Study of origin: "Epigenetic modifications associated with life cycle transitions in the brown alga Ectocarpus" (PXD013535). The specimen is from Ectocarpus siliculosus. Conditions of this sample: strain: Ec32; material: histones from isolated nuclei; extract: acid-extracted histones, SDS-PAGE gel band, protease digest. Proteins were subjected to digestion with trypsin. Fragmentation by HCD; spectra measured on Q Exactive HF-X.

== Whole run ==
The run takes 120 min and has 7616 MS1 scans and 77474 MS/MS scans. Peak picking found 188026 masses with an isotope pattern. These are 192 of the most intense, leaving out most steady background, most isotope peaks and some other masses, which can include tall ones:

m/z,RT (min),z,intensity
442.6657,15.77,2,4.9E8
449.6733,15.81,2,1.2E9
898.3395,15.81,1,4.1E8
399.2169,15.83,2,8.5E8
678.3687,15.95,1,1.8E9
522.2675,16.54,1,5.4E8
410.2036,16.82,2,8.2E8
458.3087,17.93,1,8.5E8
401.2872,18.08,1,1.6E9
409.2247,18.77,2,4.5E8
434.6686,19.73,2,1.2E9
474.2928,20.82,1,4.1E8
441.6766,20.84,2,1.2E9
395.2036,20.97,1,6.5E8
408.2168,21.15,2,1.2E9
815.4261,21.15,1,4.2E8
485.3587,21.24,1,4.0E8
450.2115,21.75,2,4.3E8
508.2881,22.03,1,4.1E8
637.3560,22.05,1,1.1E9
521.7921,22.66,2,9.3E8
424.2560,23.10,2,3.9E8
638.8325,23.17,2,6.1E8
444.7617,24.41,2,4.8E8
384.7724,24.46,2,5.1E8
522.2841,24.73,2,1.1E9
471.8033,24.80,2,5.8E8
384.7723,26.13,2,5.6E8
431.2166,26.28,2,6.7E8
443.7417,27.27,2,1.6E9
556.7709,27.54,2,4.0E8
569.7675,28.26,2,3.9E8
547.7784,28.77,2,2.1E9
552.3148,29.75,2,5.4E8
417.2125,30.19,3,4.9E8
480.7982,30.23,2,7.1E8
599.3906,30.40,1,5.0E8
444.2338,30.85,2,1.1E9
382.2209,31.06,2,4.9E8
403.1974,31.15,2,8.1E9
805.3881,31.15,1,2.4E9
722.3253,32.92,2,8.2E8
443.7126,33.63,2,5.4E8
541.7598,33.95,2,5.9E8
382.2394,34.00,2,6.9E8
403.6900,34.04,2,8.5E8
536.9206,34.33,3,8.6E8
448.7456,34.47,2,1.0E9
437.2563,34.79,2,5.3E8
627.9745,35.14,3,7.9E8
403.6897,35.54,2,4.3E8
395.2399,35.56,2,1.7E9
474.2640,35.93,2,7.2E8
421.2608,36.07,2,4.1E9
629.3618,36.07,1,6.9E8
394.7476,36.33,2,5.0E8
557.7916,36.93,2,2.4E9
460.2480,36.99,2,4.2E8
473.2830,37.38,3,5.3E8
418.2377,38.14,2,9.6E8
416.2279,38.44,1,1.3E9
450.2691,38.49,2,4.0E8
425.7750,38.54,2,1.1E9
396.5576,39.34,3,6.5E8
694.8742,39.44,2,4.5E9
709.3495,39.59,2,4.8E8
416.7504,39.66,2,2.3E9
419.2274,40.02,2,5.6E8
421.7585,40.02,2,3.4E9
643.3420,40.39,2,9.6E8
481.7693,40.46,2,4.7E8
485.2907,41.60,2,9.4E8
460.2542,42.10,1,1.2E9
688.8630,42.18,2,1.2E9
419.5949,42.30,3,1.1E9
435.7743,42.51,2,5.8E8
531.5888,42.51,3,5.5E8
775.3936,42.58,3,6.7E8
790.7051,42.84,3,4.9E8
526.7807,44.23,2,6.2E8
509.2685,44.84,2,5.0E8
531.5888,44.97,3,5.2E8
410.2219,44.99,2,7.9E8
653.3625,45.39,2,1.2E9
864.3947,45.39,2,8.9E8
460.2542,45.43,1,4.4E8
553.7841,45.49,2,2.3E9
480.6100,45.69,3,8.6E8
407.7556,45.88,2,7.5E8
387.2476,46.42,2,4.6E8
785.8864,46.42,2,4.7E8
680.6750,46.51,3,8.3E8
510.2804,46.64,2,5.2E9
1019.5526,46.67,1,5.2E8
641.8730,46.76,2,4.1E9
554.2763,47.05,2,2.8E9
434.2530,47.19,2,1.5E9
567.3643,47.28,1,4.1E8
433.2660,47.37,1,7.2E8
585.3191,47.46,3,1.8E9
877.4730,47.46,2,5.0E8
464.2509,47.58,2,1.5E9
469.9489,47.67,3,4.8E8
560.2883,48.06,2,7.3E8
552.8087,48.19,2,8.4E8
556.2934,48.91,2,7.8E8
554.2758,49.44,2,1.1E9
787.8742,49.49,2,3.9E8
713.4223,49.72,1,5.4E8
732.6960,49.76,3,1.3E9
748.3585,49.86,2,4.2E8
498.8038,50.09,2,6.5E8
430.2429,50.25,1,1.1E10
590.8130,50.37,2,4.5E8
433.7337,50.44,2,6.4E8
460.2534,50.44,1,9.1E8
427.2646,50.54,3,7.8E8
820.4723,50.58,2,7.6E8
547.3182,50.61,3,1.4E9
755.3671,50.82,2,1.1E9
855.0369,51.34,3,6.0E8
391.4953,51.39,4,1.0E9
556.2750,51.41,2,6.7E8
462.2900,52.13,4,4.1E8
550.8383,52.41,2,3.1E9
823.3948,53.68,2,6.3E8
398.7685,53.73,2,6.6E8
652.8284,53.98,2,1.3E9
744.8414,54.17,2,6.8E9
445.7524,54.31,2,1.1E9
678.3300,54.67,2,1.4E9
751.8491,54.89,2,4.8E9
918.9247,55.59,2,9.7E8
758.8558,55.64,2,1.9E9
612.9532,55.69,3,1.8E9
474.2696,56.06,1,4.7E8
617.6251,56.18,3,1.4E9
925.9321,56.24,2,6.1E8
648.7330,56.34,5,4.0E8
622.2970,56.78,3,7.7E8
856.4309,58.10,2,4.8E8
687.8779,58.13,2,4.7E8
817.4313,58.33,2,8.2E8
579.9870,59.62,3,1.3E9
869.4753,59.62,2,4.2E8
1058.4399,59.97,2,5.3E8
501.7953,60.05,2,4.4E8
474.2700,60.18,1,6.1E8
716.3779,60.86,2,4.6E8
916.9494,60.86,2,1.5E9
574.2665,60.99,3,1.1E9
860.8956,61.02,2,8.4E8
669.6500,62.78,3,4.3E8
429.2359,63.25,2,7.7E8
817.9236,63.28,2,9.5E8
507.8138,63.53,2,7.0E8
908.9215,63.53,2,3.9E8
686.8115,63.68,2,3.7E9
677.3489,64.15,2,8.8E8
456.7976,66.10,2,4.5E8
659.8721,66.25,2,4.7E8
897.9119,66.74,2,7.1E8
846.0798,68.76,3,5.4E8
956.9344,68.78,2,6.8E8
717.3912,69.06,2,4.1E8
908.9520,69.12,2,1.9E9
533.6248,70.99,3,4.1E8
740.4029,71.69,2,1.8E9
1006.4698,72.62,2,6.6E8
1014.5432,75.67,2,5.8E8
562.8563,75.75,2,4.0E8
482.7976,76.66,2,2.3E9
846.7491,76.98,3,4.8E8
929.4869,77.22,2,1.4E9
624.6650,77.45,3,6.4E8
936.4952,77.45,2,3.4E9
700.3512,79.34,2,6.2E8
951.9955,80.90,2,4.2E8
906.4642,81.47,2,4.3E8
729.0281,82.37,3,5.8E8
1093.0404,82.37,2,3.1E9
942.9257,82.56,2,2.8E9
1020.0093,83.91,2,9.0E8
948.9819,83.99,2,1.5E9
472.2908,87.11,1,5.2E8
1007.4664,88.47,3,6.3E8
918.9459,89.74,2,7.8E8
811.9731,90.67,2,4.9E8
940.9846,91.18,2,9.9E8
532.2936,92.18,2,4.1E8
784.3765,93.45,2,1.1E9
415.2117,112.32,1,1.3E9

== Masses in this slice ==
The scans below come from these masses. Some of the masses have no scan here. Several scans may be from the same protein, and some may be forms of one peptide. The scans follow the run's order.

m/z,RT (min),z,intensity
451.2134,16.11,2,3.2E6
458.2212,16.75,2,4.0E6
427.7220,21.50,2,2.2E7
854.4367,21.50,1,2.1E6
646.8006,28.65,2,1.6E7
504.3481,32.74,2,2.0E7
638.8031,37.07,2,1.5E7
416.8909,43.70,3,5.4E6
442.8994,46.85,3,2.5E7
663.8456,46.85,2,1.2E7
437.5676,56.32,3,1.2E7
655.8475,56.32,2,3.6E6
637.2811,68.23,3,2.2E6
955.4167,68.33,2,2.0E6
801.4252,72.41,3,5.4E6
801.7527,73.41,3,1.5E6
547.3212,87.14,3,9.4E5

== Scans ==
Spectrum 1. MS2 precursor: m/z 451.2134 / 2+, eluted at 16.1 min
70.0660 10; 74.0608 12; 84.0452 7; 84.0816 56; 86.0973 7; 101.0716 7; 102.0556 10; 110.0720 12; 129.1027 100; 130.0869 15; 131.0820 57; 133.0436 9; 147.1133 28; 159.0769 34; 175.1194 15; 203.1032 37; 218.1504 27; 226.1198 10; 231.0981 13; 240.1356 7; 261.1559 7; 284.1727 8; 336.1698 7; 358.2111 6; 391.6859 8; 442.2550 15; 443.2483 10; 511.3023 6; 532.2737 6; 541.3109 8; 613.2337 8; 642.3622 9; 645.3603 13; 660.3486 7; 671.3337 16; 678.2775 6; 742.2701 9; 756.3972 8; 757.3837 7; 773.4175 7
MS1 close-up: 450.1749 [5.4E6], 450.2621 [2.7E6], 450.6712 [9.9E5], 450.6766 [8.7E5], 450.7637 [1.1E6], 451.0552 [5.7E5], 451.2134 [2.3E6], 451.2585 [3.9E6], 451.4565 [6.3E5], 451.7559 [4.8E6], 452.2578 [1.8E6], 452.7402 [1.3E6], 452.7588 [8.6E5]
Potential peptides:
1) TEC[Carbamidomethyl]LNHK (confidence 0.99)
Protein: Proteasome subunit alpha type (Esi_0022_0053, D8LID9)
Assignments: 147.1133 = y1 +K | 284.1727 = y2 +H | 511.3023 = y4 +LN | 671.3337 = y5 +C[Carbamidomethyl] | 336.1698 = y5 2+ | 231.0981 = b2 +TE | 129.1027 = y1-H2O | 130.0869 = y1-NH3 | 391.6859 = y6-H2O 2+ | 74.0608 = a1 | 203.1032 = a2 | 84.0452 = E-H2O immonium | 84.0816 = K-NH3 immonium | 86.0973 = L/I immonium | 102.0556 = E immonium | 110.0720 = H immonium | 133.0436 = C(cam) immonium

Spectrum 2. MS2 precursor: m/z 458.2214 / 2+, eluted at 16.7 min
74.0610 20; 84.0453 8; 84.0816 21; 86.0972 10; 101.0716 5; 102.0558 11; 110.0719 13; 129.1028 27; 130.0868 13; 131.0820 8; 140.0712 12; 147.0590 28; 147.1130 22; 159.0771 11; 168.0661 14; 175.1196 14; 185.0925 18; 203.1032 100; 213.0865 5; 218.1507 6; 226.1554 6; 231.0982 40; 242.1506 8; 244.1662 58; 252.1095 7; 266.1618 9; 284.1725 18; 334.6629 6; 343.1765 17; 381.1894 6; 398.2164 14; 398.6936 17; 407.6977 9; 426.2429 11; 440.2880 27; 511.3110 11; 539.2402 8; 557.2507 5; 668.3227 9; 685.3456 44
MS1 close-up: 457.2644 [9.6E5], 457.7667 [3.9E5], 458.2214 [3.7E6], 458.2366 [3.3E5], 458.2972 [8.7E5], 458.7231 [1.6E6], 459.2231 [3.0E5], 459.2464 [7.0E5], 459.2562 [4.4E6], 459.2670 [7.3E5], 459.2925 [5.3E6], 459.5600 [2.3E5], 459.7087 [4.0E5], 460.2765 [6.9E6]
Relative to scan 1, the neutral mass is about 14.02 Da heavier. Recurring here: that scan's b2, y1 and y2. Shifted by that mass, divided by the ion's charge: scan 1's y5 to 685.3456, y5 2+ to 343.1765.
Potential peptides:
1) TEC[Propionamide]LNHK (confidence 0.75)
2) anything else (confidence 0.25)
Protein: Proteasome subunit alpha type (Esi_0022_0053, D8LID9), if the peptide is right
Assignments: 147.1130 = y1 +K | 284.1725 = y2 +H | 398.2164 = y3 +N | 685.3456 = y5 +C[Propionamide]L | 343.1765 = y5 2+ | 407.6977 = y6 2+ +E | 231.0982 = b2 +TE | 129.1028 = y1-H2O | 130.0868 = y1-NH3 | 266.1618 = y2-H2O | 381.1894 = y3-NH3 | 668.3227 = y5-NH3 | 334.6629 = y5-NH3 2+ | 398.6936 = y6-H2O 2+ | 213.0865 = b2-H2O | 74.0610 = a1 | 203.1032 = a2 | 252.1095 = int NH | 539.2402 = int C[Propionamide]LNH | 84.0453 = E-H2O immonium | 84.0816 = K-NH3 immonium | 86.0972 = L/I immonium | 102.0558 = E immonium | 110.0719 = H immonium

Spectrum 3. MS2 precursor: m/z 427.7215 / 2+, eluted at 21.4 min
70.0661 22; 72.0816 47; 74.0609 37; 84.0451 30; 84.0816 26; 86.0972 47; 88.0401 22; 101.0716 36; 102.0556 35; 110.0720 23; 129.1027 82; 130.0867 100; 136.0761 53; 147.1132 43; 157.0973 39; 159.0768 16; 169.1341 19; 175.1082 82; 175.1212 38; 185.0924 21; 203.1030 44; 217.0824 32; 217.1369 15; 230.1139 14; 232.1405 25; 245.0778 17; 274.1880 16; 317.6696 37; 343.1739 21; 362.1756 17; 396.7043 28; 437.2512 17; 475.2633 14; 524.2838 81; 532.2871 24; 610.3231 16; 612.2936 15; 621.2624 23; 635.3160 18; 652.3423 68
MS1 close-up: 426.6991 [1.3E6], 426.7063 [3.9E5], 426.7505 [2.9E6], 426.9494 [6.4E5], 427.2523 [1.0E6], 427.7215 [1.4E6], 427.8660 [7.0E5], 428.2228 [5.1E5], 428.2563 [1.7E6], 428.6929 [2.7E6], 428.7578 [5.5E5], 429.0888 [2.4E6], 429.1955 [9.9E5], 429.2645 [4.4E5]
Potential peptides:
1) TTQSYVR (confidence 0.99)
Protein: Proteasome subunit alpha type (Esi_0022_0053, D8LID9)
Assignments: 175.1212 = y1 +R | 274.1880 = y2 +V | 437.2512 = y3 +Y | 524.2838 = y4 +S | 652.3423 = y5 +Q | 203.1030 = b2 +TT | 635.3160 = y5-NH3 | 317.6696 = y5-H2O 2+ | 185.0924 = b2-H2O | 74.0609 = a1 | 175.1082 = a2 | 230.1139 = int TQ | 72.0816 = V immonium | 84.0451 = Q-NH3 immonium | 101.0716 = Q immonium | 136.0761 = Y immonium
Likely also present: RGEYDEGGSVGR, charge 3, m/z 427.87; its peaks: 232.1405 = y2 | 343.1739 = b3 | 475.2633 = y5 | 532.2871 = y6 | 621.2624 = b5

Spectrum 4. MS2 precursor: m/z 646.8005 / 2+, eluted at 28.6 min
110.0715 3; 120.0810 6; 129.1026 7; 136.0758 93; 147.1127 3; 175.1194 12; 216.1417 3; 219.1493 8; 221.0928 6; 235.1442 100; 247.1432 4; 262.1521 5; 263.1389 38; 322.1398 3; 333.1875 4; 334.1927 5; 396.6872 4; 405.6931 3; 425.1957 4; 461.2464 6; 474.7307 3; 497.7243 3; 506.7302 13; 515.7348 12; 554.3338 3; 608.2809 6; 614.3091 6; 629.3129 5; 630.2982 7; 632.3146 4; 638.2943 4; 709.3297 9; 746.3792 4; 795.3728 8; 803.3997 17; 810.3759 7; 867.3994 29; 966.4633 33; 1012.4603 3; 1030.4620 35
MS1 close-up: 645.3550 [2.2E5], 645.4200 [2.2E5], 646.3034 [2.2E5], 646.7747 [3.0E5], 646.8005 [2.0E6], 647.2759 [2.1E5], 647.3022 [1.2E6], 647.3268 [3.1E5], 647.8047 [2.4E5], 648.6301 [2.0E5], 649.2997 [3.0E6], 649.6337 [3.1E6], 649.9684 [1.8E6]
Potential peptides:
1) YVYGTTM[Oxidation]QASR (confidence 0.99)
Protein: Proteasome subunit alpha type (Esi_0022_0053, D8LID9)
Assignments: 175.1194 = y1 +R | 262.1521 = y2 +S | 333.1875 = y3 +A | 461.2464 = y4 +Q | 608.2809 = y5 +M[Oxidation] | 709.3297 = y6 +T | 810.3759 = y7 +T | 405.6931 = y7 2+ | 867.3994 = y8 +G | 1030.4620 = y9 +Y | 515.7348 = y9 2+ | 263.1389 = b2 +YV | 746.3792 = y7-CH4SO | 396.6872 = y7-H2O 2+ | 803.3997 = y8-CH4SO | 425.1957 = y8-H2O 2+ | 966.4633 = y9-CH4SO | 1012.4603 = y9-H2O | 506.7302 = y9-H2O 2+ | 235.1442 = a2 | 221.0928 = int YG | 322.1398 = int YGT | 136.0758 = Y immonium

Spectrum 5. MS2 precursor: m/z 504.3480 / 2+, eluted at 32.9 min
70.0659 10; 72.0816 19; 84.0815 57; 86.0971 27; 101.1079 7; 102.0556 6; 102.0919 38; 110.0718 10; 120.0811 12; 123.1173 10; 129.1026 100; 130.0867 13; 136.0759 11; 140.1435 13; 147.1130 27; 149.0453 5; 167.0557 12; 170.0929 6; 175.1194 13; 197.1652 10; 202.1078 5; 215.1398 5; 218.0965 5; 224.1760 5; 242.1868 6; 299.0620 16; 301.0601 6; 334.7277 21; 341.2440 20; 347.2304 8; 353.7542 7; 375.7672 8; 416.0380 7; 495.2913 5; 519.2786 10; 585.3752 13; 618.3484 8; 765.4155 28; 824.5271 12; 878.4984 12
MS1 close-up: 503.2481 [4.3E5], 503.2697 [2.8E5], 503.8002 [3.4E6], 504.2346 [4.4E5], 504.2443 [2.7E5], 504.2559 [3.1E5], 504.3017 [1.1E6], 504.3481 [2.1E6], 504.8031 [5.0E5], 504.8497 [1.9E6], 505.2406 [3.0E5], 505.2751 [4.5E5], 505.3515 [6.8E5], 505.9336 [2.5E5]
Potential peptides: unassigned
Some peaks fit a peptide that may have been co-isolated: KLFVGDTVK, charge 2, m/z 503.80; its peaks: 147.1130 = y1 | 242.1868 = b2 | 347.2304 = y3 | 519.2786 = y5 | 618.3484 = y6 | 765.4155 = y7 | 878.4984 = y8

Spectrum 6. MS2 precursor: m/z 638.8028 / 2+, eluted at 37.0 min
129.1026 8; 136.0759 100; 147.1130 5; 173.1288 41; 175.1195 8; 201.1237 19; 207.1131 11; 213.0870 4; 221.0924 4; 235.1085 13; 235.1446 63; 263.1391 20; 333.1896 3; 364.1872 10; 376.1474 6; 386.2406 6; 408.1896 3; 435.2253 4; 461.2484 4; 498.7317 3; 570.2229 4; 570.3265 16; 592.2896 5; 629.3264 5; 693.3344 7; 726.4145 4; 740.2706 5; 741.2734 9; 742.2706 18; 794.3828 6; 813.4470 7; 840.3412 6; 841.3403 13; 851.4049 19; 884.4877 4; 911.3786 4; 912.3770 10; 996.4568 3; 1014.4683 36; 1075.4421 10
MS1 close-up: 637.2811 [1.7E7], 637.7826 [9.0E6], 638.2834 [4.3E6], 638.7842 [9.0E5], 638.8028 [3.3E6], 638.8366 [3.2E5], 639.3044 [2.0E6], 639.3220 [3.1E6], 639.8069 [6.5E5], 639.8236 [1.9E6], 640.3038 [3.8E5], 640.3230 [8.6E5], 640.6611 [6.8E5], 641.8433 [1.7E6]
Compared with scan 4, the neutral mass is about 16.00 Da lighter. Recurring here: that scan's b2, y1, y3 and y4. Shifted by that mass: that scan's y5 to 592.2896, y6 to 693.3344, y7 to 794.3828, y8 to 851.4049, y9 to 1014.4683.
Potential peptides:
1) YVYGTTMQASR (confidence 0.99)
Protein: Proteasome subunit alpha type (Esi_0022_0053, D8LID9)
Assignments: 175.1195 = y1 +R | 333.1896 = y3 +AS | 461.2484 = y4 +Q | 592.2896 = y5 +M | 693.3344 = y6 +T | 794.3828 = y7 +T | 851.4049 = y8 +G | 1014.4683 = y9 +Y | 263.1391 = b2 +YV | 996.4568 = y9-H2O | 498.7317 = y9-H2O 2+ | 408.1896 = b3-H2O | 235.1446 = a2 | 221.0924 = int YG | 136.0759 = Y immonium

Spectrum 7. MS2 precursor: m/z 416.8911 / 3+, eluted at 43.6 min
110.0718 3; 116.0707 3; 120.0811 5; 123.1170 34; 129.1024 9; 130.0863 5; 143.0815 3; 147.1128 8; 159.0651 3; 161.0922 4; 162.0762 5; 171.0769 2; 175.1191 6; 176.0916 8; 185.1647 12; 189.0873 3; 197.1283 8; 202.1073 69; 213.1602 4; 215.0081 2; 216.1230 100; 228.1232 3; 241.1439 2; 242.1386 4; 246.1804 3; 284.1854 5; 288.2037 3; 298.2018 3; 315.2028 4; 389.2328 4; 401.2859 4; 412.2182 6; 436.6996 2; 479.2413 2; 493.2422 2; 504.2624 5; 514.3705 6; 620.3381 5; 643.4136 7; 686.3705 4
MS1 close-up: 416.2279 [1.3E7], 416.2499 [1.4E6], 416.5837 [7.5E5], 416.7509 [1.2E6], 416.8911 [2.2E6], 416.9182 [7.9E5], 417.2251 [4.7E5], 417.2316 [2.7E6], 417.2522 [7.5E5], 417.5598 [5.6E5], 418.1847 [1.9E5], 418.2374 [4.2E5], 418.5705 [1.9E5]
Potential peptides:
1) QLDDDRFIVK (confidence 0.80)
2) anything else (confidence 0.20)
Assignments: 147.1128 = y1 +K | 246.1804 = y2 +V | 389.2328 = y6 2+ | 504.2624 = y8 2+ +DD | 129.1024 = y1-H2O | 130.0863 = y1-NH3 | 436.6996 = b7-H2O 2+ | 493.2422 = b8-H2O 2+ | 120.0811 = F immonium

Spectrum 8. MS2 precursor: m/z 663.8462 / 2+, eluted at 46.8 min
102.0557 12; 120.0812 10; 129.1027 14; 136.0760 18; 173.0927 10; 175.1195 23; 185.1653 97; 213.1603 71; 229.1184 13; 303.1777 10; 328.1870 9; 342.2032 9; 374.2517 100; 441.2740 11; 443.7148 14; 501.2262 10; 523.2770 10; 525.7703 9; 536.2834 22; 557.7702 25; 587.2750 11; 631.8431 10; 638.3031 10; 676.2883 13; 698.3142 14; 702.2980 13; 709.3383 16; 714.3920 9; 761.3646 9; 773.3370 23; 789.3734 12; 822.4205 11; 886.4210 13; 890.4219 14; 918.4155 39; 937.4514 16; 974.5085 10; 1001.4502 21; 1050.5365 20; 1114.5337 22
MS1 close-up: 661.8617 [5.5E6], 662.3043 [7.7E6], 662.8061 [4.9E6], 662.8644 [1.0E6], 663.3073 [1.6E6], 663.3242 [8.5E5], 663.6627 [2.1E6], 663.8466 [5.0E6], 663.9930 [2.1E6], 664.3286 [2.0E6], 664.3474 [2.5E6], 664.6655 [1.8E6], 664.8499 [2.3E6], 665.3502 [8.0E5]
Potential peptides:
1) LVLDLADM[Oxidation]HQR (confidence 0.99)
Protein: Proteasome subunit alpha type (Esi_0022_0053, D8LID9)
Assignments: 175.1195 = y1 +R | 303.1777 = y2 +Q | 587.2750 = y4 +M[Oxidation]H | 702.2980 = y5 +D | 773.3370 = y6 +A | 886.4210 = y7 +L | 443.7148 = y7 2+ | 1001.4502 = y8 +D | 501.2262 = y8 2+ | 1114.5337 = y9 +L | 557.7702 = y9 2+ | 213.1603 = b2 +LV | 441.2740 = b4 +LD | 523.2770 = y4-CH4SO | 638.3031 = y5-CH4SO | 709.3383 = y6-CH4SO | 822.4205 = y7-CH4SO | 937.4514 = y8-CH4SO | 1050.5365 = y9-CH4SO | 525.7703 = y9-CH4SO 2+ | 185.1653 = a2 | 631.8431 = precursor-CH4SO 2+ | 229.1184 = int LD | 328.1870 = int VLD | 342.2032 = int LDL

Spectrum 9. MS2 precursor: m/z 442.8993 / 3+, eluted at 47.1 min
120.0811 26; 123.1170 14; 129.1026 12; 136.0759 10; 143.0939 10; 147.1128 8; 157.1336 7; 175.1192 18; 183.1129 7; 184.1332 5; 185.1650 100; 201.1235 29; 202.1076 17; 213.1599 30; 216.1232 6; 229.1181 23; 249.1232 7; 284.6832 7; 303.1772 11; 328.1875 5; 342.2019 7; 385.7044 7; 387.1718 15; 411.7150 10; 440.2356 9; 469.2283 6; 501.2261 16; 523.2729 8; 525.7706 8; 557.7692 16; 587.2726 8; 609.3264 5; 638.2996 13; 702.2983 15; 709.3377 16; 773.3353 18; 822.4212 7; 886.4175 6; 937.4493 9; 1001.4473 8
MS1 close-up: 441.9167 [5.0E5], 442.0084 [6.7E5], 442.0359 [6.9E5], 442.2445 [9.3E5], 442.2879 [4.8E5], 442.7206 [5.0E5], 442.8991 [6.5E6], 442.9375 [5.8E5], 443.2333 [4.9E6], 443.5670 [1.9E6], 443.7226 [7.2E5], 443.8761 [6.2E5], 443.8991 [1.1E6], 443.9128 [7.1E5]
Same neutral mass as scan 8, at another charge and at about the same time. Shared peaks include that scan's y2, y4, y5, y6, y7, y8, y8 2+ and y9 2+.
Potential peptides:
1) LVLDLADM[Oxidation]HQR (confidence 0.99)
Protein: Proteasome subunit alpha type (Esi_0022_0053, D8LID9)
Assignments: 175.1192 = y1 +R | 303.1772 = y2 +Q | 440.2356 = y3 +H | 587.2726 = y4 +M[Oxidation] | 702.2983 = y5 +D | 773.3353 = y6 +A | 387.1718 = y6 2+ | 886.4175 = y7 +L | 1001.4473 = y8 +D | 501.2261 = y8 2+ | 557.7692 = y9 2+ +L | 213.1599 = b2 +LV | 523.2729 = y4-CH4SO | 638.2996 = y5-CH4SO | 709.3377 = y6-CH4SO | 822.4212 = y7-CH4SO | 937.4493 = y8-CH4SO | 469.2283 = y8-CH4SO 2+ | 525.7706 = y9-CH4SO 2+ | 185.1650 = a2 | 201.1235 = int LD-CO | 229.1181 = int LD | 328.1875 = int VLD | 342.2019 = int LDL

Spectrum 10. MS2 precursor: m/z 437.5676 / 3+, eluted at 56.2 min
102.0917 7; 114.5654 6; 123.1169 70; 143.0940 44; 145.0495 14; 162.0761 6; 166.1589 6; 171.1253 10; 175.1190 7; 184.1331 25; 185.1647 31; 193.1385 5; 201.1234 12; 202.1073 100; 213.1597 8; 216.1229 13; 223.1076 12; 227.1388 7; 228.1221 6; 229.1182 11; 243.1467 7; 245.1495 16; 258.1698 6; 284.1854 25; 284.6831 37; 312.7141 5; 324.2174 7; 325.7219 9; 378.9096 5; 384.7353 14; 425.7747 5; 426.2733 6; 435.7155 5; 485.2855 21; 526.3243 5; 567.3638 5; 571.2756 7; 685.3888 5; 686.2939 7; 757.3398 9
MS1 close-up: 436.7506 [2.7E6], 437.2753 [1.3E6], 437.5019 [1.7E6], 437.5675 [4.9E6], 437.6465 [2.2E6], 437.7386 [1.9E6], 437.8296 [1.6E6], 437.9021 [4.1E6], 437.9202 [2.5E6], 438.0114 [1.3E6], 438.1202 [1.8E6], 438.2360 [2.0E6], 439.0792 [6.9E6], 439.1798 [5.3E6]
Against scan 9, this peptide measures about 16.00 Da lighter. Shared peaks include scan 9's b2 and y1. Shifted by that mass: that scan's y4 to 571.2756, y6 to 757.3398.
Potential peptides:
1) LVLDLADMHQR (confidence 0.90)
Protein: Proteasome subunit alpha type (Esi_0022_0053, D8LID9)
Assignments: 175.1190 = y1 +R | 571.2756 = y4 +MHQ | 757.3398 = y6 +AD | 435.7155 = y7 2+ +L | 213.1597 = b2 +LV | 185.1647 = a2

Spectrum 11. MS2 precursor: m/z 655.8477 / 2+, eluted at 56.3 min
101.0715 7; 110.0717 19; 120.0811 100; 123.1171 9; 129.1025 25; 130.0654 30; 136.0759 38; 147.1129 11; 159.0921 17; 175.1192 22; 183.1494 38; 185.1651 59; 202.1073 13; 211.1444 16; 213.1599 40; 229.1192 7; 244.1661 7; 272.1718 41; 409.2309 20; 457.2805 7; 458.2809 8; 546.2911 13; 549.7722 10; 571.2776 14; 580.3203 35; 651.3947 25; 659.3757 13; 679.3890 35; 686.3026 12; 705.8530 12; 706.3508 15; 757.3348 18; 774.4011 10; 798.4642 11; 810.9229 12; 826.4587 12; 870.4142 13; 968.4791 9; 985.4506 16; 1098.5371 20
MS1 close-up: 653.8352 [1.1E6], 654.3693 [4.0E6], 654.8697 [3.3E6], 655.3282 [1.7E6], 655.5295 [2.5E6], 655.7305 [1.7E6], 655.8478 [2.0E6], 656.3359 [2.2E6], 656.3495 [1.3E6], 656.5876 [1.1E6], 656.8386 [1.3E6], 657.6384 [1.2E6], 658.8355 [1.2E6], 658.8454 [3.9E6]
Same neutral mass as scan 10, in a different charge state and at about the same time. Shared peaks include scan 10's b2, y1, y4 and y6.
Potential peptides:
1) LVLDLADMHQR (confidence 0.99)
Protein: Proteasome subunit alpha type (Esi_0022_0053, D8LID9)
Assignments: 175.1192 = y1 +R | 571.2776 = y4 +MHQ | 686.3026 = y5 +D | 757.3348 = y6 +A | 985.4506 = y8 +DL | 1098.5371 = y9 +L | 549.7722 = y9 2+ | 213.1599 = b2 +LV | 185.1651 = a2 | 101.0715 = Q immonium | 110.0717 = H immonium

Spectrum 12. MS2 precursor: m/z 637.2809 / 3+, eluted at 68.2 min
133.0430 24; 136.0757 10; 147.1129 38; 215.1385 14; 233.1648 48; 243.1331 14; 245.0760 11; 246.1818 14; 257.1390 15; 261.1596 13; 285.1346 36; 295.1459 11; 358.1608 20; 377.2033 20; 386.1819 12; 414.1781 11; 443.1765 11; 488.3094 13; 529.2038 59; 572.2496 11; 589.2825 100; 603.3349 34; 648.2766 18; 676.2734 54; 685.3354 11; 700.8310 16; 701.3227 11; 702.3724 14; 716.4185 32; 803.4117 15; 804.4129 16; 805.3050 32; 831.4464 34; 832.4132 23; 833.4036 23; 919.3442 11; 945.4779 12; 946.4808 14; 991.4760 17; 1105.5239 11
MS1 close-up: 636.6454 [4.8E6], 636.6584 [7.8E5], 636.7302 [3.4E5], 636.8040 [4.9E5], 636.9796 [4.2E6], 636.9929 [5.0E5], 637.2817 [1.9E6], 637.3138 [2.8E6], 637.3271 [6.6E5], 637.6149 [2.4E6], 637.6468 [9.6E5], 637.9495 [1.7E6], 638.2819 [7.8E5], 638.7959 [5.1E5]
Potential peptides:
1) HFEDFENC[Carbamidomethyl]DLDELVK (confidence 0.99)
Protein: Proteasome subunit alpha type (Esi_0022_0053, D8LID9)
Assignments: 147.1129 = y1 +K | 246.1818 = y2 +V | 488.3094 = y4 +EL | 603.3349 = y5 +D | 716.4185 = y6 +L | 831.4464 = y7 +D | 991.4760 = y8 +C[Carbamidomethyl] | 1105.5239 = y9 +N | 285.1346 = b2 +HF | 414.1781 = b3 +E | 529.2038 = b4 +D | 676.2734 = b5 +F | 257.1390 = a2 | 386.1819 = a3 | 648.2766 = a5 | 215.1385 = int EL-CO | 243.1331 = int EL | 245.0760 = int ED | 358.1608 = int LDE | 133.0430 = C(cam) immonium
Likely also present: LFTFHADIC[Carbamidomethyl]TLPDTEK, charge 3, m/z 636.64; its peaks: 261.1596 = b2 | 377.2033 = y3 | 589.2825 = y5 | 803.4117 = y7 | 945.4779 = b8

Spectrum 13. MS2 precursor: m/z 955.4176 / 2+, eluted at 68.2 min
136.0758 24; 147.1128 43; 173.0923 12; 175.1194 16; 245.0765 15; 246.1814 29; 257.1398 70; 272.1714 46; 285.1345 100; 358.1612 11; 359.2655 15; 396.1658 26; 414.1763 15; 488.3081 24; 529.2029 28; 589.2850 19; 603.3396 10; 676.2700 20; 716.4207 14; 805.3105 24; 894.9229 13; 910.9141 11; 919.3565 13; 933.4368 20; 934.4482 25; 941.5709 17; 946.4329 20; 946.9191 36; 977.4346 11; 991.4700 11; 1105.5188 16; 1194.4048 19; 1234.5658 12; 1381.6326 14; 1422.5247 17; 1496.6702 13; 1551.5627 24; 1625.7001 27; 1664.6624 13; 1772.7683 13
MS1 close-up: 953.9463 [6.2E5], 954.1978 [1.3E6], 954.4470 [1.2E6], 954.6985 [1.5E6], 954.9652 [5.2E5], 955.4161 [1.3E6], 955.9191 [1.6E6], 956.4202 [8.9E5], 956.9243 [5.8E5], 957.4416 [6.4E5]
Same neutral mass as scan 12, at another charge and at about the same time. Shared peaks include scan 12's b5, y1, y2, y4, y5, y6, y8 and y9.
Potential peptides:
1) HFEDFENC[Carbamidomethyl]DLDELVK (confidence 0.99)
Protein: Proteasome subunit alpha type (Esi_0022_0053, D8LID9)
Assignments: 147.1128 = y1 +K | 246.1814 = y2 +V | 359.2655 = y3 +L | 488.3081 = y4 +E | 603.3396 = y5 +D | 716.4207 = y6 +L | 991.4700 = y8 +C[Carbamidomethyl]D | 1105.5188 = y9 +N | 1234.5658 = y10 +E | 1381.6326 = y11 +F | 1496.6702 = y12 +D | 1625.7001 = y13 +E | 1772.7683 = y14 +F | 285.1345 = b2 +HF | 414.1763 = b3 +E | 529.2029 = b4 +D | 676.2700 = b5 +F | 805.3105 = b6 +E | 919.3565 = b7 +N | 1194.4048 = b9 +C[Carbamidomethyl]D | 1422.5247 = b11 +LD | 1551.5627 = b12 +E | 1664.6624 = b13 +L | 396.1658 = b3-H2O | 257.1398 = a2 | 245.0765 = int ED | 358.1612 = int LDE

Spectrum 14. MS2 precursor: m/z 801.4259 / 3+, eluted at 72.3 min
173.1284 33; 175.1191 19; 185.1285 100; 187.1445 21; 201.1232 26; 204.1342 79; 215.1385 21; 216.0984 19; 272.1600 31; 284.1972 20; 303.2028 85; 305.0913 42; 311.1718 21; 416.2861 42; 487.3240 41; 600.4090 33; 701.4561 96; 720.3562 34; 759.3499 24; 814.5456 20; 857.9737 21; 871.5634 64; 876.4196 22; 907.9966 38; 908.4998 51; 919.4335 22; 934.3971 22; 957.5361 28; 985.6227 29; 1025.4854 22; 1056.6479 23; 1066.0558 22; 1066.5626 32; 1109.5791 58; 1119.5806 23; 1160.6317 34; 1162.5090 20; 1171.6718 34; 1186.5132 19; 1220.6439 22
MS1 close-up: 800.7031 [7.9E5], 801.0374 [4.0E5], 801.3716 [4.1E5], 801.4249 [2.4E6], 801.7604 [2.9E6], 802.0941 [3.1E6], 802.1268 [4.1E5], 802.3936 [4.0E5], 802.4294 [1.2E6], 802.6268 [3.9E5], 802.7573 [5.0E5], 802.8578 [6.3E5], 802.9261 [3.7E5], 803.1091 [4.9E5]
Potential peptides:
1) ALSGC[Carbamidomethyl]VTGDKELDANGLTLAIVGK (confidence 0.99)
Protein: Proteasome subunit alpha type (Esi_0022_0053, D8LID9)
Assignments: 204.1342 = y2 +GK | 303.2028 = y3 +V | 416.2861 = y4 +I | 487.3240 = y5 +A | 600.4090 = y6 +L | 701.4561 = y7 +T | 814.5456 = y8 +L | 871.5634 = y9 +G | 1056.6479 = y11 +AN | 1171.6718 = y12 +D | 907.9966 = y18 2+ | 957.5361 = y19 2+ +V | 1066.0558 = y21 2+ +GC[Carbamidomethyl] | 1109.5791 = y22 2+ +S | 185.1285 = b2 +AL | 272.1600 = b3 +S | 311.1718 = b4-H2O | 1119.5806 = b23-H2O 2+ | 173.1284 = int LS-CO | 187.1445 = int LT-CO | 201.1232 = int LS | 215.1385 = int LT | 284.1972 = int AIV | 305.0913 = int SGC[Carbamidomethyl] | 908.4998 = y18 2+ isotope | 1066.5626 = y21 2+ isotope

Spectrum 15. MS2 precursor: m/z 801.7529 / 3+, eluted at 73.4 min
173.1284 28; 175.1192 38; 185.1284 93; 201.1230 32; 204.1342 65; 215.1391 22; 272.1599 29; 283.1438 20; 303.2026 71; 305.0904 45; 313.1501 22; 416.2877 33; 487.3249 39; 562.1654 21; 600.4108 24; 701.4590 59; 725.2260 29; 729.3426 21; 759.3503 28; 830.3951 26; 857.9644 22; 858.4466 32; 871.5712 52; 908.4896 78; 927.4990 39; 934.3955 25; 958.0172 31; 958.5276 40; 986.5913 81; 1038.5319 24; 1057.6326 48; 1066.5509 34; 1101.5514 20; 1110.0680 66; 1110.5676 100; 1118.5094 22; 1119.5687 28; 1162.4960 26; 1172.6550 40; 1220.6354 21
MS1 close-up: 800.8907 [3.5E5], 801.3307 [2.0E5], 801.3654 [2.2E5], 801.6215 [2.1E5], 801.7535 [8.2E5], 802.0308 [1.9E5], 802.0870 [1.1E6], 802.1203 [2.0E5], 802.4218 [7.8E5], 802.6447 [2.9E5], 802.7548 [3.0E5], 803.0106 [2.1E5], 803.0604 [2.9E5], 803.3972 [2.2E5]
Relative to scan 14, this peptide measures about 0.98 Da heavier. Recurring here: scan 14's b3, y2, y3, y4, y5, y6, y7 and y9. Shifted by that mass, divided by the ion's charge: that scan's y11 to 1057.6326, y12 to 1172.6550, y18 2+ to 908.4896, y19 2+ to 958.0172, y21 2+ to 1066.5509.
Potential peptides:
1) ALSGC[Carbamidomethyl]VTGDKELDAN[Deamidated]GLTLAIVGK (confidence 0.99)
Protein: Proteasome subunit alpha type (Esi_0022_0053, D8LID9)
Assignments: 204.1342 = y2 +GK | 303.2026 = y3 +V | 416.2877 = y4 +I | 487.3249 = y5 +A | 600.4108 = y6 +L | 701.4590 = y7 +T | 871.5712 = y9 +GL | 986.5913 = y10 +N[Deamidated] | 1057.6326 = y11 +A | 1172.6550 = y12 +D | 857.9644 = y17 2+ | 908.4896 = y18 2+ +T | 958.0172 = y19 2+ +V | 1066.5509 = y21 2+ +GC[Carbamidomethyl] | 1110.0680 = y22 2+ +S | 185.1284 = b2 +AL | 272.1599 = b3 +S | 1118.5094 = b11 | 1101.5514 = y22-NH3 2+ | 173.1284 = int LS-CO | 201.1230 = int LS | 215.1391 = int LT | 305.0904 = int SGC[Carbamidomethyl] | 1110.5676 = y22 2+ isotope

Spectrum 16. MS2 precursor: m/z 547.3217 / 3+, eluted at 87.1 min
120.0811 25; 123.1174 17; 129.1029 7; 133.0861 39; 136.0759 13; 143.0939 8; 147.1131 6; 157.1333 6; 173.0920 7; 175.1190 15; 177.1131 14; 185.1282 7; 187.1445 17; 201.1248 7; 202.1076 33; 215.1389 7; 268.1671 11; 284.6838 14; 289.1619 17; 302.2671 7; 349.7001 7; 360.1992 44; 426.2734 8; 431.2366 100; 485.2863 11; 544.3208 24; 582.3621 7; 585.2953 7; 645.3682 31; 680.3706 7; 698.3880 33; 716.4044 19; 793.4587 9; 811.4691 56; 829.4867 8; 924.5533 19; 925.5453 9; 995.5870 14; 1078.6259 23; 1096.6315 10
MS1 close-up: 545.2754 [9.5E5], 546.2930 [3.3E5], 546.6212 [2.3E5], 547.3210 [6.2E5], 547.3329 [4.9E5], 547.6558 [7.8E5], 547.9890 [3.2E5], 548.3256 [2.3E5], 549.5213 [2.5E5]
Potential peptides:
1) EALRDIILATIAAGGR (confidence 0.99)
Protein: Uncharacterized protein (Esi_0002_0203, D7FQ75)
Assignments: 175.1190 = y1 +R | 289.1619 = y3 +GG | 360.1992 = y4 +A | 431.2366 = y5 +A | 544.3208 = y6 +I | 645.3682 = y7 +T | 716.4044 = y8 +A | 829.4867 = y9 +L | 585.2953 = b5 | 698.3880 = b6 +I | 349.7001 = b6 2+ | 811.4691 = b7 +I | 924.5533 = b8 +L | 995.5870 = b9 +A | 1096.6315 = b10 +T | 925.5453 = y10-NH3 | 680.3706 = b6-H2O | 793.4587 = b7-H2O | 1078.6259 = b10-H2O | 173.0920 = a2 | 157.1333 = int AL-CO | 185.1282 = int AL | 187.1445 = int TI-CO | 215.1389 = int TI

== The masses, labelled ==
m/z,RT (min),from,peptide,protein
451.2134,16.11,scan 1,TEC[Carbamidomethyl]LNHK,Proteasome subunit alpha type (D8LID9)
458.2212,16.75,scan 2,TEC[Propionamide]LNHK (uncertain),"Proteasome subunit alpha type (D8LID9), if the peptide is right"
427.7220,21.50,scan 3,TTQSYVR,Proteasome subunit alpha type (D8LID9)
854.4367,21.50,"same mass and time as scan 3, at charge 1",TTQSYVR,Proteasome subunit alpha type (D8LID9)
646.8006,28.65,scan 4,YVYGTTM[Oxidation]QASR,Proteasome subunit alpha type (D8LID9)
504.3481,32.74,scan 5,unassigned,-
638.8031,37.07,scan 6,YVYGTTMQASR,Proteasome subunit alpha type (D8LID9)
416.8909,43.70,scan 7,QLDDDRFIVK (uncertain),-
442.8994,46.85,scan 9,LVLDLADM[Oxidation]HQR,Proteasome subunit alpha type (D8LID9)
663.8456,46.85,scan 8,LVLDLADM[Oxidation]HQR,Proteasome subunit alpha type (D8LID9)
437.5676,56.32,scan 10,LVLDLADMHQR,Proteasome subunit alpha type (D8LID9)
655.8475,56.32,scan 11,LVLDLADMHQR,Proteasome subunit alpha type (D8LID9)
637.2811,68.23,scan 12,HFEDFENC[Carbamidomethyl]DLDELVK,Proteasome subunit alpha type (D8LID9)
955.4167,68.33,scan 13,HFEDFENC[Carbamidomethyl]DLDELVK,Proteasome subunit alpha type (D8LID9)
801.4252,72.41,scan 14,ALSGC[Carbamidomethyl]VTGDKELDANGLTLAIVGK,Proteasome subunit alpha type (D8LID9)
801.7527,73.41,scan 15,ALSGC[Carbamidomethyl]VTGDKELDAN[Deamidated]GLTLAIVGK,Proteasome subunit alpha type (D8LID9)
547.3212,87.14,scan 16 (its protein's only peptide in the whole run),EALRDIILATIAAGGR,Uncharacterized protein (D7FQ75) (rests on one peptide)

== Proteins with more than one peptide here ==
- Scans 1, 3, 4, 6, 8, 9, 10, 11, 12, 13, 14 and 15: 6 peptides of Proteasome subunit alpha type (Esi_0022_0053, D8LID9). These scans cover residues 90-125, 175-189 and 194-217 of its 263 residues. Scan 2 may belong here too.